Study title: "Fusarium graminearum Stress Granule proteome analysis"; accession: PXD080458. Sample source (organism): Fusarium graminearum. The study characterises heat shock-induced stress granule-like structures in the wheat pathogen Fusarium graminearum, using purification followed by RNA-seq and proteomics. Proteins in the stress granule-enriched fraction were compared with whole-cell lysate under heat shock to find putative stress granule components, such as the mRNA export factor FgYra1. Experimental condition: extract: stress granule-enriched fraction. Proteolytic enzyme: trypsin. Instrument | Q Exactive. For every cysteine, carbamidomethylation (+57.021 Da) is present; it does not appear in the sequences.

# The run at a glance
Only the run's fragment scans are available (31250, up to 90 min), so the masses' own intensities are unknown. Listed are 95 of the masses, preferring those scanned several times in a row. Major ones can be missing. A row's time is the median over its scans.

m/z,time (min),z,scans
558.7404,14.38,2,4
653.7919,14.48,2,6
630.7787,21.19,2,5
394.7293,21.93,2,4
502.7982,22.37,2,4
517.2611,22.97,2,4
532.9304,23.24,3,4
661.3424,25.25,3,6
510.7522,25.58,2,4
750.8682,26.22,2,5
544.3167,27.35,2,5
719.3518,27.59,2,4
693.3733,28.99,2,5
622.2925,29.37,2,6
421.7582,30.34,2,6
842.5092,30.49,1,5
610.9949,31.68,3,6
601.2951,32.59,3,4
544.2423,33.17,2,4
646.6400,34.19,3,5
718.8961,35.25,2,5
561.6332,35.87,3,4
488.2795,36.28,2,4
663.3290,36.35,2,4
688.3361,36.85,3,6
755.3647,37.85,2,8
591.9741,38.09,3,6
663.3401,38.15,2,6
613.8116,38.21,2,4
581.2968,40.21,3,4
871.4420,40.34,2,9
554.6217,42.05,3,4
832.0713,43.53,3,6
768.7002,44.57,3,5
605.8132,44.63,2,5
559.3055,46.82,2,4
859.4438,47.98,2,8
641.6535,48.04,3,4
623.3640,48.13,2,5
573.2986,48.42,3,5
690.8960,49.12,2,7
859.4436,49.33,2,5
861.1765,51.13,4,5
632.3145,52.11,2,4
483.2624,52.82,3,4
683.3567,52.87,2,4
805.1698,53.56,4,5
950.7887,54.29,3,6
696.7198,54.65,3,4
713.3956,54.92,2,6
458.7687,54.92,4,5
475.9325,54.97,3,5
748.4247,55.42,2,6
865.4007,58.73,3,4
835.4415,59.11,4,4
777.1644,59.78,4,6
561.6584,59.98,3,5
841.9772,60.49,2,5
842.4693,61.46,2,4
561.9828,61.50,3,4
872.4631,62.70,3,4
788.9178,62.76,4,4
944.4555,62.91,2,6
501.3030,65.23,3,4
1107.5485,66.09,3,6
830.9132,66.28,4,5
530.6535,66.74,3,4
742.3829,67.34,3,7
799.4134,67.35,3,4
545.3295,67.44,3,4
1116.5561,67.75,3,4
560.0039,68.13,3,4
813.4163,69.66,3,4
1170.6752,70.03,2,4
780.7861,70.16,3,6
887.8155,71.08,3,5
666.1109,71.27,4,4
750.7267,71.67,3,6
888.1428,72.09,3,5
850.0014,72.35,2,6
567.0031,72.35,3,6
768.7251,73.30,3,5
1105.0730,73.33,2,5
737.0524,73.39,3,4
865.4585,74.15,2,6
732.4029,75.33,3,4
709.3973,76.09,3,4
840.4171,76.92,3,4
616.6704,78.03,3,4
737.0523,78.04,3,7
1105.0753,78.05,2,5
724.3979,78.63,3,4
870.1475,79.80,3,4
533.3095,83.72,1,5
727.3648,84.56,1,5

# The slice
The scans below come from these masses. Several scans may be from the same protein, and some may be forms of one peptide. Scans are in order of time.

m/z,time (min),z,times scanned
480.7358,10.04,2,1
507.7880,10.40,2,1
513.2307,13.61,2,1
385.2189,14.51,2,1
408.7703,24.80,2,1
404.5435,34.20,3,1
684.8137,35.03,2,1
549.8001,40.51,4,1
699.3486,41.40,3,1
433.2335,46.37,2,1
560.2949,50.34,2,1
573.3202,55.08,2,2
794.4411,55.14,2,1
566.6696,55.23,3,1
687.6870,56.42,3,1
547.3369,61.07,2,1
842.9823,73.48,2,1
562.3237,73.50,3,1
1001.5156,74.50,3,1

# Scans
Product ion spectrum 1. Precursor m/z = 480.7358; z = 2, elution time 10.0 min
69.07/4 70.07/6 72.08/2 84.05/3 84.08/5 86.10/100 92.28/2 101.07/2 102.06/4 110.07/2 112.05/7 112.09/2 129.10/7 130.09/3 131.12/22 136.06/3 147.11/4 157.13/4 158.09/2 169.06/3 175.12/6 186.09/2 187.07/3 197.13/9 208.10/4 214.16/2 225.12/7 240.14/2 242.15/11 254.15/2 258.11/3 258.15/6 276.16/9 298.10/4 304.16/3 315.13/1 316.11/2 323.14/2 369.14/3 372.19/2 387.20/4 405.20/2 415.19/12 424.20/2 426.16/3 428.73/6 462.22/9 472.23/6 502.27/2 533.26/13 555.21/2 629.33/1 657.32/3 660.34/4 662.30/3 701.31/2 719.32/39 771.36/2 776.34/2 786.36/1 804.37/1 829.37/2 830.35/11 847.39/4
Call: IQGEAGEEK, 99%
What each peak is: E-H2O immonium (84.05); K-NH3 immonium (84.08); L/I immonium (86.10); Q immonium (101.07); E immonium (102.06); y1-H2O (129.10); y1-NH3 (130.09); y1 (147.11); internal-QG-CO (158.09); internal-GE-H2O (169.06); internal-QG (186.09); internal-GE (187.07); a2 (214.16); b2-NH3 (225.12); b2 (242.15); internal-GEA (258.11); y2-H2O (258.15); y2 (276.16); internal-GEE-H2O (298.10); internal-QGE (315.13); internal-GEE (316.11); y6-NH3++ (323.14); y3 (405.20); y8-H2O++ (415.19); y8++ (424.20); y4 (462.22); parent-NH3++ (472.23); y5 (533.26); y6 (662.30); y7-H2O (701.31); y7 (719.32); y8-H2O (829.37); y8-NH3 (830.35); y8 (847.39)

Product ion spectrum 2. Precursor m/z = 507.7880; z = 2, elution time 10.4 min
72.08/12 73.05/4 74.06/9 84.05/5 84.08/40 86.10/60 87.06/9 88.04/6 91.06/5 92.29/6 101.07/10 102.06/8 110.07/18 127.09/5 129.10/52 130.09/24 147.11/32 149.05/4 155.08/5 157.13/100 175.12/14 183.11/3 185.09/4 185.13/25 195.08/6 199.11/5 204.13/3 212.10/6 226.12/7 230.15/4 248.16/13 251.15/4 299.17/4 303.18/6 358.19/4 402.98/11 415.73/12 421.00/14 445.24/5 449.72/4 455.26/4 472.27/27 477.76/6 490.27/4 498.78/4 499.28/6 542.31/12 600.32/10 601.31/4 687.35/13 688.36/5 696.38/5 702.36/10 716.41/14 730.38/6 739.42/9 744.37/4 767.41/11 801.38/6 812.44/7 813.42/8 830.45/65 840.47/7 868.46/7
Call: ALNSRPGATK, 99%
What each peak is: T immonium (74.06); K-NH3 immonium (84.08); L/I immonium (86.10); N immonium (87.06); internal-PG-CO (127.09); y1-H2O (129.10); y1-NH3 (130.09); y1 (147.11); internal-PG (155.08); a2 (157.13); b2 (185.13); internal-PGA (226.12); y2-H2O (230.15); y2 (248.16); b3 (299.17); internal-NSR (358.19); y8++ (415.73); y5-H2O (455.26); y9++ (472.27); parent-H2O++ (498.78); parent-NH3++ (499.28); b5 (542.31); b7 (696.38); y7 (716.41); a8 (739.42); b8 (767.41); y8-H2O (812.44); y8-NH3 (813.42); y8 (830.45); a9 (840.47); b9 (868.46)

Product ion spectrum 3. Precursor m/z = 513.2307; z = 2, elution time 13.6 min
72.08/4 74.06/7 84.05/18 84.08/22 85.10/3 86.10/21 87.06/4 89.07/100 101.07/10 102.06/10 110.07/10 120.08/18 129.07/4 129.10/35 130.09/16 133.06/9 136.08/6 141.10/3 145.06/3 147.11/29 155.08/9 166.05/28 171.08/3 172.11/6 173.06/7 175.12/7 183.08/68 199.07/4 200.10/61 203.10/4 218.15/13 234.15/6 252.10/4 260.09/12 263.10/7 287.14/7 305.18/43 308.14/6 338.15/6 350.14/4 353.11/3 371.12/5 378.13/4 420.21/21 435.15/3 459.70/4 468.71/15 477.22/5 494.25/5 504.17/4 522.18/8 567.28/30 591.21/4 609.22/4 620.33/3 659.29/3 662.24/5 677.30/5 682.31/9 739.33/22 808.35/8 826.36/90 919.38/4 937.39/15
Call: AQSGDFDSAK, 99%
What each peak is: Q-NH3 immonium (84.05); K-NH3 immonium (84.08); Q immonium (101.07); F immonium (120.08); y1-H2O (129.10); y1-NH3 (130.09); internal-SG (145.06); y1 (147.11); a2 (172.11); internal-GD (173.06); b2-NH3 (183.08); b2 (200.10); y2 (218.15); internal-SGD (260.09); internal-DF (263.10); b3 (287.14); y3 (305.18); internal-FDS (350.14); internal-DFD (378.13); y4 (420.21); internal-GDFD (435.15); y9-H2O++ (468.71); y5 (567.28); y6 (682.31); y7 (739.33); y8-H2O (808.35); y8 (826.36); y9-NH3 (937.39)

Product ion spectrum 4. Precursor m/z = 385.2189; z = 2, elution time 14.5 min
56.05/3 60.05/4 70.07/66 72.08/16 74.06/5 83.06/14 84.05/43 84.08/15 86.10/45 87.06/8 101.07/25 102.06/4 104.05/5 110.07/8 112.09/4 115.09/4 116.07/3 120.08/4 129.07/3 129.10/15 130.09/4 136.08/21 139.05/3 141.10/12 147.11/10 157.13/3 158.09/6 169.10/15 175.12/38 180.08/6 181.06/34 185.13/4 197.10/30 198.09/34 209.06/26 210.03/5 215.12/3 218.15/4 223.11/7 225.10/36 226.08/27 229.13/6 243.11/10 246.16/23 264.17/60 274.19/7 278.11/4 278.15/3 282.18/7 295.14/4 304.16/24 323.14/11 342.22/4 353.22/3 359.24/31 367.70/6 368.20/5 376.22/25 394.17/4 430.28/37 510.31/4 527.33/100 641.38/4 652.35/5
Call: QNPALAR, 99%
What each peak is: P immonium (70.07); Q-NH3 immonium (84.05); L/I immonium (86.10); N immonium (87.06); a1 (101.07); R-NH3 immonium (112.09); internal-PA-CO (141.10); internal-AL-CO (157.13); y1-NH3 (158.09); internal-PA (169.10); y1 (175.12); internal-AL (185.13); a2 (215.12); b2-H2O (225.10); b2-NH3 (226.08); y2-NH3 (229.13); b2 (243.11); y2 (246.16); y5++ (264.17); internal-PAL (282.18); b3-NH3 (323.14); y3-NH3 (342.22); internal-PALA (353.22); y3 (359.24); parent-H2O++ (376.22); b4-NH3 (394.17); y4 (430.28); y5-NH3 (510.31); y5 (527.33); y6 (641.38)

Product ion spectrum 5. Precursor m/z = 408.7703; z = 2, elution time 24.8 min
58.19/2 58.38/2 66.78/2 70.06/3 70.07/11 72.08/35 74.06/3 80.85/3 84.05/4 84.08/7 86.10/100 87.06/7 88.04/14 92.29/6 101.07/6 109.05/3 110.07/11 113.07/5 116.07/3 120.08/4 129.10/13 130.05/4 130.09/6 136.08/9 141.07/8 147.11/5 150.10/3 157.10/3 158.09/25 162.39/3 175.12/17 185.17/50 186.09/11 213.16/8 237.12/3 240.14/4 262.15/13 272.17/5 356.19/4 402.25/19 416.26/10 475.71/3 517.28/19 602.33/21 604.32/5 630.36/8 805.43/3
Call: unidentified

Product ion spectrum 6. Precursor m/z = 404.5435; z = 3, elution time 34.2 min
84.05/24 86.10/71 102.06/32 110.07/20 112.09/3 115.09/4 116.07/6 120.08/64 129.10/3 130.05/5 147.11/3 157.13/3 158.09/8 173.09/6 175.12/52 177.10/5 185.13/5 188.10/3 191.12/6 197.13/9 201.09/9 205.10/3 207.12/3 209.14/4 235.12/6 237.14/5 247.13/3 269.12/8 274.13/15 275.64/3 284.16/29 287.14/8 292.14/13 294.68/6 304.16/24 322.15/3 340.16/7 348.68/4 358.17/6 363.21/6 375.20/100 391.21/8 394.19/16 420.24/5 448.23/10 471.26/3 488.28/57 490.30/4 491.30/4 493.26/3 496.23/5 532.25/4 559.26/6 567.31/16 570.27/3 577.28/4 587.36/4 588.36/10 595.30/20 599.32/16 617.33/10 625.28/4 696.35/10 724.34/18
Call: GPHVGFELAER, 99%
What each peak is: E-H2O immonium (84.05); L/I immonium (86.10); E immonium (102.06); H immonium (110.07); R-NH3 immonium (112.09); F immonium (120.08); internal-LA-CO (157.13); y1-NH3 (158.09); internal-AE-CO (173.09); y1 (175.12); internal-GF-CO (177.10); internal-LA (185.13); y3++ (188.10); internal-AE (201.09); internal-GF (205.10); internal-PH-CO (207.12); internal-HV-CO (209.14); internal-PH (235.12); internal-HV (237.14); b3-H2O (274.13); y2-NH3 (287.14); b3 (292.14); y2 (304.16); y3-NH3 (358.17); a4 (363.21); y3 (375.20); b4 (391.21); a5 (420.24); b5 (448.23); y4-NH3 (471.26); y4 (488.28); a6 (567.31); b6 (595.30); y5-H2O (599.32); y5 (617.33); a7 (696.35); b7 (724.34)

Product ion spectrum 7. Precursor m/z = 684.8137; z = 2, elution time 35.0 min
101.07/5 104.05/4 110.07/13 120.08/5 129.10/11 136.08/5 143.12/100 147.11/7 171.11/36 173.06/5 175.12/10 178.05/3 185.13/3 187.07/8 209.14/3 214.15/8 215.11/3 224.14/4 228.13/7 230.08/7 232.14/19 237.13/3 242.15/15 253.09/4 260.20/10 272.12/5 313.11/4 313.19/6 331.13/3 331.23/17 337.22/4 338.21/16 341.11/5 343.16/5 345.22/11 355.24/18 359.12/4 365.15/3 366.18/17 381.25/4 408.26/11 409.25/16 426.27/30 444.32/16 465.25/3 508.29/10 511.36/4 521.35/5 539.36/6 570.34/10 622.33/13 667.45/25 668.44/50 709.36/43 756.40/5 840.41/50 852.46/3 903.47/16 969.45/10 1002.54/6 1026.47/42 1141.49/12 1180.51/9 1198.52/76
Call: AVGDGEMSNYLGR, 99%
What each peak is: M immonium (104.05); Y immonium (136.08); a2 (143.12); b2 (171.11); internal-GD (173.06); y1 (175.12); internal-GE (187.07); y2-NH3 (215.11); b3 (228.13); internal-GDG (230.08); y2 (232.14); internal-VGD (272.12); b4 (343.16); y3 (345.22); internal-GDGE (359.12); internal-SNY (365.15); y4 (508.29); y5 (622.33); y6 (709.36); y7 (840.41); y8 (969.45); y9 (1026.47); y10 (1141.49); y11-H2O (1180.51); y11 (1198.52)

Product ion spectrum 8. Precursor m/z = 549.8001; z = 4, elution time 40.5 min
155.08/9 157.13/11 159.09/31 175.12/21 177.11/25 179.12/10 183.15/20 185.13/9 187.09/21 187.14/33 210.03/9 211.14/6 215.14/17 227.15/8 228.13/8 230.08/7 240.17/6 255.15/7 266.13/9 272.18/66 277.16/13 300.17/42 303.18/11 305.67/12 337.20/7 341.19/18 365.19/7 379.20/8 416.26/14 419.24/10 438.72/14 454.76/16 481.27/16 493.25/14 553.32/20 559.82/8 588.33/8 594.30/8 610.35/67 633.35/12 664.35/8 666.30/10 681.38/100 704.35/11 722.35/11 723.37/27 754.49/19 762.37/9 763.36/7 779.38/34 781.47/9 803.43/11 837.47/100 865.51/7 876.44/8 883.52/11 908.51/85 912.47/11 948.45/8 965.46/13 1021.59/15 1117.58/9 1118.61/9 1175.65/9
Call: IWLGGHQTQGPIAGVAGHLQR, 99%
What each peak is: internal-GP (155.08); internal-IA-CO (157.13); W immonium (159.09); y1 (175.12); internal-PI-CO (183.15); internal-IA (185.13); internal-PI (211.14); internal-LGG (228.13); internal-HQ (266.13); a2 (272.18); y4++ (277.16); b2 (300.17); y2 (303.18); y5++ (305.67); y6++ (341.19); internal-LGGH (365.19); y3 (416.26); y8++ (419.24); b8-NH3++ (438.72); y9++ (454.76); y4 (553.32); y11++ (559.82); y12++ (588.33); y5 (610.35); b6 (664.35); y6 (681.38); y8 (837.47); b8-NH3 (876.44); y9 (908.51); y10 (1021.59); y12 (1175.65)

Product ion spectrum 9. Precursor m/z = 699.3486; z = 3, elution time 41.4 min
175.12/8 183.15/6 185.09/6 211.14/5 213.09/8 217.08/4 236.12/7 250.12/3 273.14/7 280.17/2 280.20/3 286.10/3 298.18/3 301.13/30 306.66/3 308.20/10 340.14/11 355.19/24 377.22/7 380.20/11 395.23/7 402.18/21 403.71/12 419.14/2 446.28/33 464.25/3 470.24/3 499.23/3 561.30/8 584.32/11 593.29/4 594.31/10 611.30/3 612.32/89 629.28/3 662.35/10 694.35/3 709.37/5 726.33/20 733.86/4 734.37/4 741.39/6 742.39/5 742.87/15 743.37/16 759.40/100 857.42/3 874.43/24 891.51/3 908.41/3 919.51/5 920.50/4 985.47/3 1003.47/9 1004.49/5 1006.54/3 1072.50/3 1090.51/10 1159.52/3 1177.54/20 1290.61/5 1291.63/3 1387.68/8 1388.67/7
Call: HYTPLPPLSSEDPTDGTLR, 99%
What each peak is: y1 (175.12); internal-PL-CO (183.15); internal-DP-CO (185.09); internal-PL (211.14); internal-DP (213.09); internal-SE (217.08); b4++ (250.12); a2 (273.14); internal-PLS-H2O (280.17); internal-PLS (298.18); b2 (301.13); b5++ (306.66); internal-PLP (308.20); b6++ (355.19); y7++ (380.20); internal-PPLS (395.23); b3 (402.18); b7++ (403.71); internal-SSED (419.14); y4 (446.28); b4 (499.23); y5 (561.30); a5 (584.32); b5-H2O (594.31); internal-PPLSSE (611.30); b5 (612.32); internal-PLSSED (629.28); y6 (662.35); y13++ (694.35); b6 (709.37); y14-H2O++ (733.86); y14-H2O++ isotope (734.37); y7-H2O (741.39); y14++ (742.87); y14++ isotope (743.37); y7 (759.40); y8 (874.43); a8 (891.51); b8 (919.51); y9-H2O (985.47); y9 (1003.47); b9 (1006.54); y10-H2O (1072.50); y10 (1090.51); y11-H2O (1159.52); y11 (1177.54); y12 (1290.61); y13 (1387.68)

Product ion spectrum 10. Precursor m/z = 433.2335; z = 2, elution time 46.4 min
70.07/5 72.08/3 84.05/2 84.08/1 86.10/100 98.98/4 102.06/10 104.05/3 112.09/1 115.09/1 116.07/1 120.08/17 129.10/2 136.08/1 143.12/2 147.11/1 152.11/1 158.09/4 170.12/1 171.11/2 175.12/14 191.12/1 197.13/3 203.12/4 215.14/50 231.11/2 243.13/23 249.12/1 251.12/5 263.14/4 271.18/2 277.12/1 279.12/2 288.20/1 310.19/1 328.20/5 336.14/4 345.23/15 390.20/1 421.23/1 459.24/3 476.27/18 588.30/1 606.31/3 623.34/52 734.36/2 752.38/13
Call: LEFMGLR, 99%
What each peak is: E-H2O immonium (84.05); L/I immonium (86.10); E immonium (102.06); M immonium (104.05); R-NH3 immonium (112.09); F immonium (120.08); internal-GL-CO (143.12); y1-NH3 (158.09); internal-GL (171.11); y1 (175.12); a2 (215.14); b2 (243.13); internal-EF-CO (249.12); internal-FM-CO (251.12); y2-NH3 (271.18); internal-EF (277.12); internal-FM (279.12); y2 (288.20); y3-NH3 (328.20); internal-FMG (336.14); y3 (345.23); b3 (390.20); y4-NH3 (459.24); y4 (476.27); y5-NH3 (606.31); y5 (623.34); y6-H2O (734.36); y6 (752.38)

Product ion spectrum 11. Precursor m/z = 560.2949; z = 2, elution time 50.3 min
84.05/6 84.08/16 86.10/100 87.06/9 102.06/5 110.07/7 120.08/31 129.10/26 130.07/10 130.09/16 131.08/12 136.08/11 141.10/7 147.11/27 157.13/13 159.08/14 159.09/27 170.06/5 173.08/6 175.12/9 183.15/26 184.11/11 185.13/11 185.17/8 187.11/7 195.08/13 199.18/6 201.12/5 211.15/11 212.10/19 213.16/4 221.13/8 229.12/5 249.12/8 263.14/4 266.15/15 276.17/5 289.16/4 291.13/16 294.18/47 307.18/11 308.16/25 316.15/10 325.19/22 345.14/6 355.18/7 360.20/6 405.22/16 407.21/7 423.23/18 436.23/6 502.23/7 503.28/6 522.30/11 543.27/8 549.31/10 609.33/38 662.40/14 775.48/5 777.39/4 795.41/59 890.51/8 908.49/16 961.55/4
Call: NPLWSVEFK, 99%
What each peak is: E-H2O immonium (84.05); K-NH3 immonium (84.08); L/I immonium (86.10); a1 (87.06); E immonium (102.06); F immonium (120.08); y1-H2O (129.10); y1-NH3 (130.09); y1 (147.11); W immonium (159.09); internal-PL-CO (183.15); a2 (184.11); internal-SV (187.11); b2-NH3 (195.08); internal-VE-CO (201.12); internal-PL (211.15); b2 (212.10); internal-VE (229.12); y2-H2O (276.17); y2 (294.18); b3-H2O (307.18); b3-NH3 (308.16); internal-SVE (316.15); b3 (325.19); y3-H2O (405.22); y3 (423.23); internal-WSVE (502.23); y8++ (503.28); y4 (522.30); y5 (609.33); y6-H2O (777.39); y6 (795.41); y7 (908.49)

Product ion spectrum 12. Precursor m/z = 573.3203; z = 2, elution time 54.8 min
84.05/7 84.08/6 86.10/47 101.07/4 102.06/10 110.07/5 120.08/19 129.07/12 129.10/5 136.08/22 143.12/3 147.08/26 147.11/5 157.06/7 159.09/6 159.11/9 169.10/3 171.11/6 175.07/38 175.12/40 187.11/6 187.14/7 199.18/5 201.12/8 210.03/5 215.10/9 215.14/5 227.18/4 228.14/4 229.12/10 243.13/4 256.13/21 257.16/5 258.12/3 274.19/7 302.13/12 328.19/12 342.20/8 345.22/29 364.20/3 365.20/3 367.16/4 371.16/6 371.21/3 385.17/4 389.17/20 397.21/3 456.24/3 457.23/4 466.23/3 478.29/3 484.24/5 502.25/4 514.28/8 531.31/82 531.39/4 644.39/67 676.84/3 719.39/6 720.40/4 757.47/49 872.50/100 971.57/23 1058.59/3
Call: SSVDLLWAVR, 99%
What each peak is: L/I immonium (86.10); internal-AV-CO (143.12); a2 (147.08); b2-H2O (157.06); W immonium (159.09); internal-SV-CO (159.11); internal-SV-H2O (169.10); internal-AV (171.11); b2 (175.07); y1 (175.12); internal-SV (187.11); internal-LL-CO (199.18); internal-DL-CO (201.12); internal-VD (215.10); internal-LL (227.18); internal-DL (229.12); b3-H2O (256.13); y2-NH3 (257.16); internal-WA (258.12); y2 (274.19); internal-SVD (302.13); internal-VDL (328.19); internal-DLL (342.20); y3 (345.22); b4-H2O (371.16); internal-LWA (371.21); b4 (389.17); b5-H2O (484.24); b5 (502.25); y4-NH3 (514.28); y4 (531.31); y5 (644.39); y6 (757.47); y7 (872.50); y8 (971.57)

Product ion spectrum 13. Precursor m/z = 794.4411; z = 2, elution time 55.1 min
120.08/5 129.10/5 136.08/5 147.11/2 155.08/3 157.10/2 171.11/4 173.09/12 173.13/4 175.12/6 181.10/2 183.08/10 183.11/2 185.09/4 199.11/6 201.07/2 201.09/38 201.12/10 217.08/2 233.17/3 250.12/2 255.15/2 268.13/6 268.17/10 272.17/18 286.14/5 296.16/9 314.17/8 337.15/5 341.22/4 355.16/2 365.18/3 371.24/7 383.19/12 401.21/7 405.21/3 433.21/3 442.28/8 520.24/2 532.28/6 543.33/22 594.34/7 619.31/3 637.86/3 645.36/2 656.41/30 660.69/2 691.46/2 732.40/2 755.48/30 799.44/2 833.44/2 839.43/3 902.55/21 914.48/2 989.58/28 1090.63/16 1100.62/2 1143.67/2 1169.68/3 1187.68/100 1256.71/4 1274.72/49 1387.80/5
Call: EAISPTSFVITAVPR, 99%
What each peak is: F immonium (120.08); internal-SP-CO (157.10); internal-AV (171.11); a2 (173.09); internal-IS-CO (173.13); y1 (175.12); internal-PT-H2O (181.10); b2-H2O (183.08); internal-IS-H2O (183.11); internal-SP (185.09); internal-PT (199.11); b2 (201.09); internal-IS (201.12); y2-NH3 (255.15); internal-SPT-H2O (268.13); internal-AVP (268.17); y2 (272.17); internal-SPT (286.14); b3-H2O (296.16); b3 (314.17); y3 (371.24); b4-H2O (383.19); b4 (401.21); internal-PTSF (433.21); y4 (442.28); internal-PTSFV (532.28); y5 (543.33); y11++ (594.34); y12++ (637.86); internal-PTSFVI (645.36); y6 (656.41); y7 (755.48); y8 (902.55); y9 (989.58); y10 (1090.63); y11-H2O (1169.68); y11 (1187.68); y12-H2O (1256.71); y12 (1274.72); y13 (1387.80)

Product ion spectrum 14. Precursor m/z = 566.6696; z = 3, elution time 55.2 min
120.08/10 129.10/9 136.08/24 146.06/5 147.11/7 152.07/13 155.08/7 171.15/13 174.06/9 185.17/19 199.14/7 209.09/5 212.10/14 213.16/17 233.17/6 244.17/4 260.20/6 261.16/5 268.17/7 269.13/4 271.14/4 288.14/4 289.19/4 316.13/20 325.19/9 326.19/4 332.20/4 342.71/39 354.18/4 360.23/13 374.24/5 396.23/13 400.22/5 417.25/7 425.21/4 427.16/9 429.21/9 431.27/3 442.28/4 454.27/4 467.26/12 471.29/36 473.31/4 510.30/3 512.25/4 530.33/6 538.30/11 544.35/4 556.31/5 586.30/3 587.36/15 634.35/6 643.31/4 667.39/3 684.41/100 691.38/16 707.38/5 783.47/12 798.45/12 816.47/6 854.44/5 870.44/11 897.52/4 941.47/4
Call: LVFLAGGTGVVPGIQAAK, 99%
What each peak is: F immonium (120.08); y1-H2O (129.10); y1 (147.11); internal-PG (155.08); internal-VV-CO (171.15); a2 (185.17); internal-VV (199.14); b2 (213.16); internal-FL-CO (233.17); internal-FL (261.16); internal-PGI (268.17); internal-QAA (271.14); y3 (289.19); internal-FLA (332.20); y7++ (342.71); b3 (360.23); internal-PGIQ (396.23); y4-NH3 (400.22); y4 (417.25); internal-VFLA (431.27); internal-PGIQA (467.26); b4 (473.31); y5 (530.33); internal-PGIQAA (538.30); b5 (544.35); y6 (587.36); y7 (684.41); y8 (783.47); b9-H2O (798.45); b9 (816.47); b10-H2O (897.52)

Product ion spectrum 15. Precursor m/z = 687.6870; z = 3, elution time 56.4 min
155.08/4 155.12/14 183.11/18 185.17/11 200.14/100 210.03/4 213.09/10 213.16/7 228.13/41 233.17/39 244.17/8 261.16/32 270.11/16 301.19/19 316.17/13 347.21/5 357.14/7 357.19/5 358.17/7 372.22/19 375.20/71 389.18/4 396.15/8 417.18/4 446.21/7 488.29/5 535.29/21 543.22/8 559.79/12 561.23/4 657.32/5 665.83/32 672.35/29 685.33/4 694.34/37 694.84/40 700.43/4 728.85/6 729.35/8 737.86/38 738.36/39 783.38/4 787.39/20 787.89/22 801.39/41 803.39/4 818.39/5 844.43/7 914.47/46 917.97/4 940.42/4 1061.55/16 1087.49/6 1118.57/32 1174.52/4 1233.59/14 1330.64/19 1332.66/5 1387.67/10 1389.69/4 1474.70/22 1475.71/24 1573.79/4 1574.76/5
Call: NLFIVSGPDGFIEHYAGPK, 99%
What each peak is: internal-GP (155.08); internal-IV-CO (185.17); a2 (200.14); internal-PD (213.09); internal-IV (213.16); b2 (228.13); internal-LF-CO (233.17); y2 (244.17); internal-LF (261.16); internal-GPD (270.11); y3 (301.19); a3 (347.21); internal-SGPD (357.14); b3-H2O (357.19); b3-NH3 (358.17); y4 (372.22); b3 (375.20); internal-YAGP (389.18); internal-PDGF (417.18); b4 (488.29); y5 (535.29); y10++ (559.79); y12-NH3++ (657.32); y12++ (665.83); y6 (672.35); y13-H2O++ (685.33); y13++ (694.34); y13++ isotope (694.84); y14-H2O++ (728.85); y14-H2O++ isotope (729.35); y14++ (737.86); y14++ isotope (738.36); y7-H2O (783.38); y15++ (787.39); y15++ isotope (787.89); y7 (801.39); y8 (914.47); y9 (1061.55); y10 (1118.57); y11 (1233.59); y12 (1330.64); y13 (1387.67); y14 (1474.70); y14 isotope (1475.71)

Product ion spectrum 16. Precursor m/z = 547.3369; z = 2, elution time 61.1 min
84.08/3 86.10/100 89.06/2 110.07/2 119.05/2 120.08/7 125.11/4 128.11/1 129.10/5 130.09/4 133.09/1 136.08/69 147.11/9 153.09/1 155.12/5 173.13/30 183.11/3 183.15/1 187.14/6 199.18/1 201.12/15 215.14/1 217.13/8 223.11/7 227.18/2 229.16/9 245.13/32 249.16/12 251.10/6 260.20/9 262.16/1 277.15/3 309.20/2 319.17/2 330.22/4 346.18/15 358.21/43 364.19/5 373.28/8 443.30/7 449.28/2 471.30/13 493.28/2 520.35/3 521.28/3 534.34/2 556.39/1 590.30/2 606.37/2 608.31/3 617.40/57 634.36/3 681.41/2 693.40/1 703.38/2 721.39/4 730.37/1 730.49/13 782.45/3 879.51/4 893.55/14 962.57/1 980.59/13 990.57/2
Call: LSYLPFIIK, 99%
What each peak is: K-NH3 immonium (84.08); L/I immonium (86.10); F immonium (120.08); y1-H2O (129.10); y1-NH3 (130.09); Y immonium (136.08); y1 (147.11); a2 (173.13); b2-H2O (183.11); internal-II-CO (199.18); b2 (201.12); internal-PF-CO (217.13); internal-SY-CO (223.11); internal-II (227.18); internal-PF (245.13); internal-YL-CO (249.16); internal-SY (251.10); y2 (260.20); internal-YL (277.15); y5++ (309.20); b3-H2O (346.18); internal-LPF (358.21); b3 (364.19); y3 (373.28); internal-LPFI (471.30); y4 (520.35); internal-YLPF (521.28); y5 (617.40); a6 (693.40); b6-H2O (703.38); b6 (721.39); y6 (730.49); y7 (893.55); y8-H2O (962.57); y8 (980.59)

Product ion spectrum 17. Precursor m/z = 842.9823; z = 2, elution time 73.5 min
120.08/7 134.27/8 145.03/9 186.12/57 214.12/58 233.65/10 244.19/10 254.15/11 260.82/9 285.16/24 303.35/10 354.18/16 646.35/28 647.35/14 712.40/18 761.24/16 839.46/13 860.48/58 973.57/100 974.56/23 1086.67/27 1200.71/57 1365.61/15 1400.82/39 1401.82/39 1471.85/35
Call: NVASLNILTIAAELSR, 90%
What each peak is: a2 (186.12); b2 (214.12); b3 (285.16); b4-H2O (354.18); y6 (646.35); b7 (712.40); y8 (860.48); y9 (973.57); y10 (1086.67); y11 (1200.71); y13 (1400.82); y13 isotope (1401.82); y14 (1471.85)

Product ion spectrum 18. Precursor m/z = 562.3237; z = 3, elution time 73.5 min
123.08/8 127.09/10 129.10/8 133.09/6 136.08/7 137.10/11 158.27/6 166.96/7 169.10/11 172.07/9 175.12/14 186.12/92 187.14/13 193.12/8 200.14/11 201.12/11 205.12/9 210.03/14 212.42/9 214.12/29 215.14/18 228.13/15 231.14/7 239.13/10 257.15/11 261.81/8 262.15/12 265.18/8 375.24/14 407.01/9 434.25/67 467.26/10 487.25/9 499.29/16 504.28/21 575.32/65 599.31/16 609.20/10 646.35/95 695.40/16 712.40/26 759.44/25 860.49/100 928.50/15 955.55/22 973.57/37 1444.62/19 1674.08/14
The same neutral mass as scan 17, in a different charge state and at about the same time. Shared peaks include scan 17's b2, b7, y6, y8 and y9.
Call: NVASLNILTIAAELSR, 99%
What each peak is: y1 (175.12); a2 (186.12); internal-LT-CO (187.14); internal-LN-CO (200.14); internal-SL (201.12); b2 (214.12); internal-LT (215.14); internal-LN (228.13); y2 (262.15); y3 (375.24); b5-H2O (467.26); y4 (504.28); y5 (575.32); b6 (599.31); y6 (646.35); b7 (712.40); y7 (759.44); y8 (860.49); y9-H2O (955.55); y9 (973.57)

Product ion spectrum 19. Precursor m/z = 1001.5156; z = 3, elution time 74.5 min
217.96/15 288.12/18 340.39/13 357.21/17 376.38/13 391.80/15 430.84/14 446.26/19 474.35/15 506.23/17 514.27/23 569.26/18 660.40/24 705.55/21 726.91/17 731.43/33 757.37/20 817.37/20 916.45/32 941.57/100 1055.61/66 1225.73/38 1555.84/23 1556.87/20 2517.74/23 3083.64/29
Call: AFSEALDTVPMTLAENSGLNPIATLAEVK, 90%
What each peak is: internal-SEA (288.12); y3-H2O (357.21); y4 (446.26); b5 (506.23); internal-PMTLA (514.27); y6 (660.40); y7 (731.43); b8-H2O (817.37); b9-H2O (916.45); y9 (941.57); y10 (1055.61); y12 (1225.73); y15 (1555.84)

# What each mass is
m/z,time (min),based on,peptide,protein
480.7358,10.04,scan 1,IQGEAGEEK,Altered inheritance of mitochondria protein 32 (A0A4E9EB88)
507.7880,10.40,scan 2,ALNSRPGATK,Translation initiation factor eIF2B subunit epsilon (A0A9N8NJK8)
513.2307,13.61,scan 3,AQSGDFDSAK,Translation initiation factor eIF2B subunit epsilon (A0A9N8NJK8)
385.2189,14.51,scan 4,QNPALAR,Altered inheritance of mitochondria protein 32 (A0A4E9EB88)
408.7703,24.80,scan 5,no label,-
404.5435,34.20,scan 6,GPHVGFELAER,Altered inheritance of mitochondria protein 32 (A0A4E9EB88)
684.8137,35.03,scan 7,AVGDGEMSNYLGR,Altered inheritance of mitochondria protein 32 (A0A4E9EB88)
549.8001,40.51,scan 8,IWLGGHQTQGPIAGVAGHLQR,Altered inheritance of mitochondria protein 32 (A0A4E9EB88)
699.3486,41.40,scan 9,HYTPLPPLSSEDPTDGTLR,Altered inheritance of mitochondria protein 32 (A0A4E9EB88)
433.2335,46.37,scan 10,LEFMGLR,Translation initiation factor eIF2B subunit epsilon (A0A9N8NJK8)
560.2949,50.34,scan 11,NPLWSVEFK,Altered inheritance of mitochondria protein 32 (A0A4E9EB88)
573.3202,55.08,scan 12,SSVDLLWAVR,Altered inheritance of mitochondria protein 32 (A0A4E9EB88)
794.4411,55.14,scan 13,EAISPTSFVITAVPR,Altered inheritance of mitochondria protein 32 (A0A4E9EB88)
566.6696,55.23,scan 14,LVFLAGGTGVVPGIQAAK,Altered inheritance of mitochondria protein 32 (A0A4E9EB88)
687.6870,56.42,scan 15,NLFIVSGPDGFIEHYAGPK,Altered inheritance of mitochondria protein 32 (A0A4E9EB88)
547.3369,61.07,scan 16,LSYLPFIIK,Dihydrolipoamide acetyltransferase component of pyruvate dehydrogenase complex (A0A2H3FVS0)
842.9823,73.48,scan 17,NVASLNILTIAAELSR,Dihydrolipoamide acetyltransferase component of pyruvate dehydrogenase complex (A0A2H3FVS0)
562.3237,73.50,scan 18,NVASLNILTIAAELSR,Dihydrolipoamide acetyltransferase component of pyruvate dehydrogenase complex (A0A2H3FVS0)
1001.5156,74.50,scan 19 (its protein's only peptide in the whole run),AFSEALDTVPMTLAENSGLNPIATLAEVK,T-complex protein 1 subunit epsilon (A0A098DQ41) (rests on one peptide)

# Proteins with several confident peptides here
- Scans 1, 4, 6, 7, 8, 9, 11, 12, 13, 14 and 15: 11 peptides of Altered inheritance of mitochondria protein 32 (FUG_LOCUS89415, A0A4E9EB88, Gibberella zeae). These scans cover residues 265-273, 447-461, 479-487, 496-514, 519-531, 542-552, 559-576, 585-594 and 717-763 of its 770 residues.
- Scans 2, 3 and 10: 3 peptides of Translation initiation factor eIF2B subunit epsilon (MDCFG202_LOCUS28826, A0A9N8NJK8, Gibberella zeae). These scans cover residues 555-571 and 613-622 of its 725 residues.
- Scans 16, 17 and 18: 2 peptides of Dihydrolipoamide acetyltransferase component of pyruvate dehydrogenase complex (FUG_LOCUS257867, A0A2H3FVS0, Gibberella zeae). These scans cover residues 309-317 and 369-384 of its 490 residues.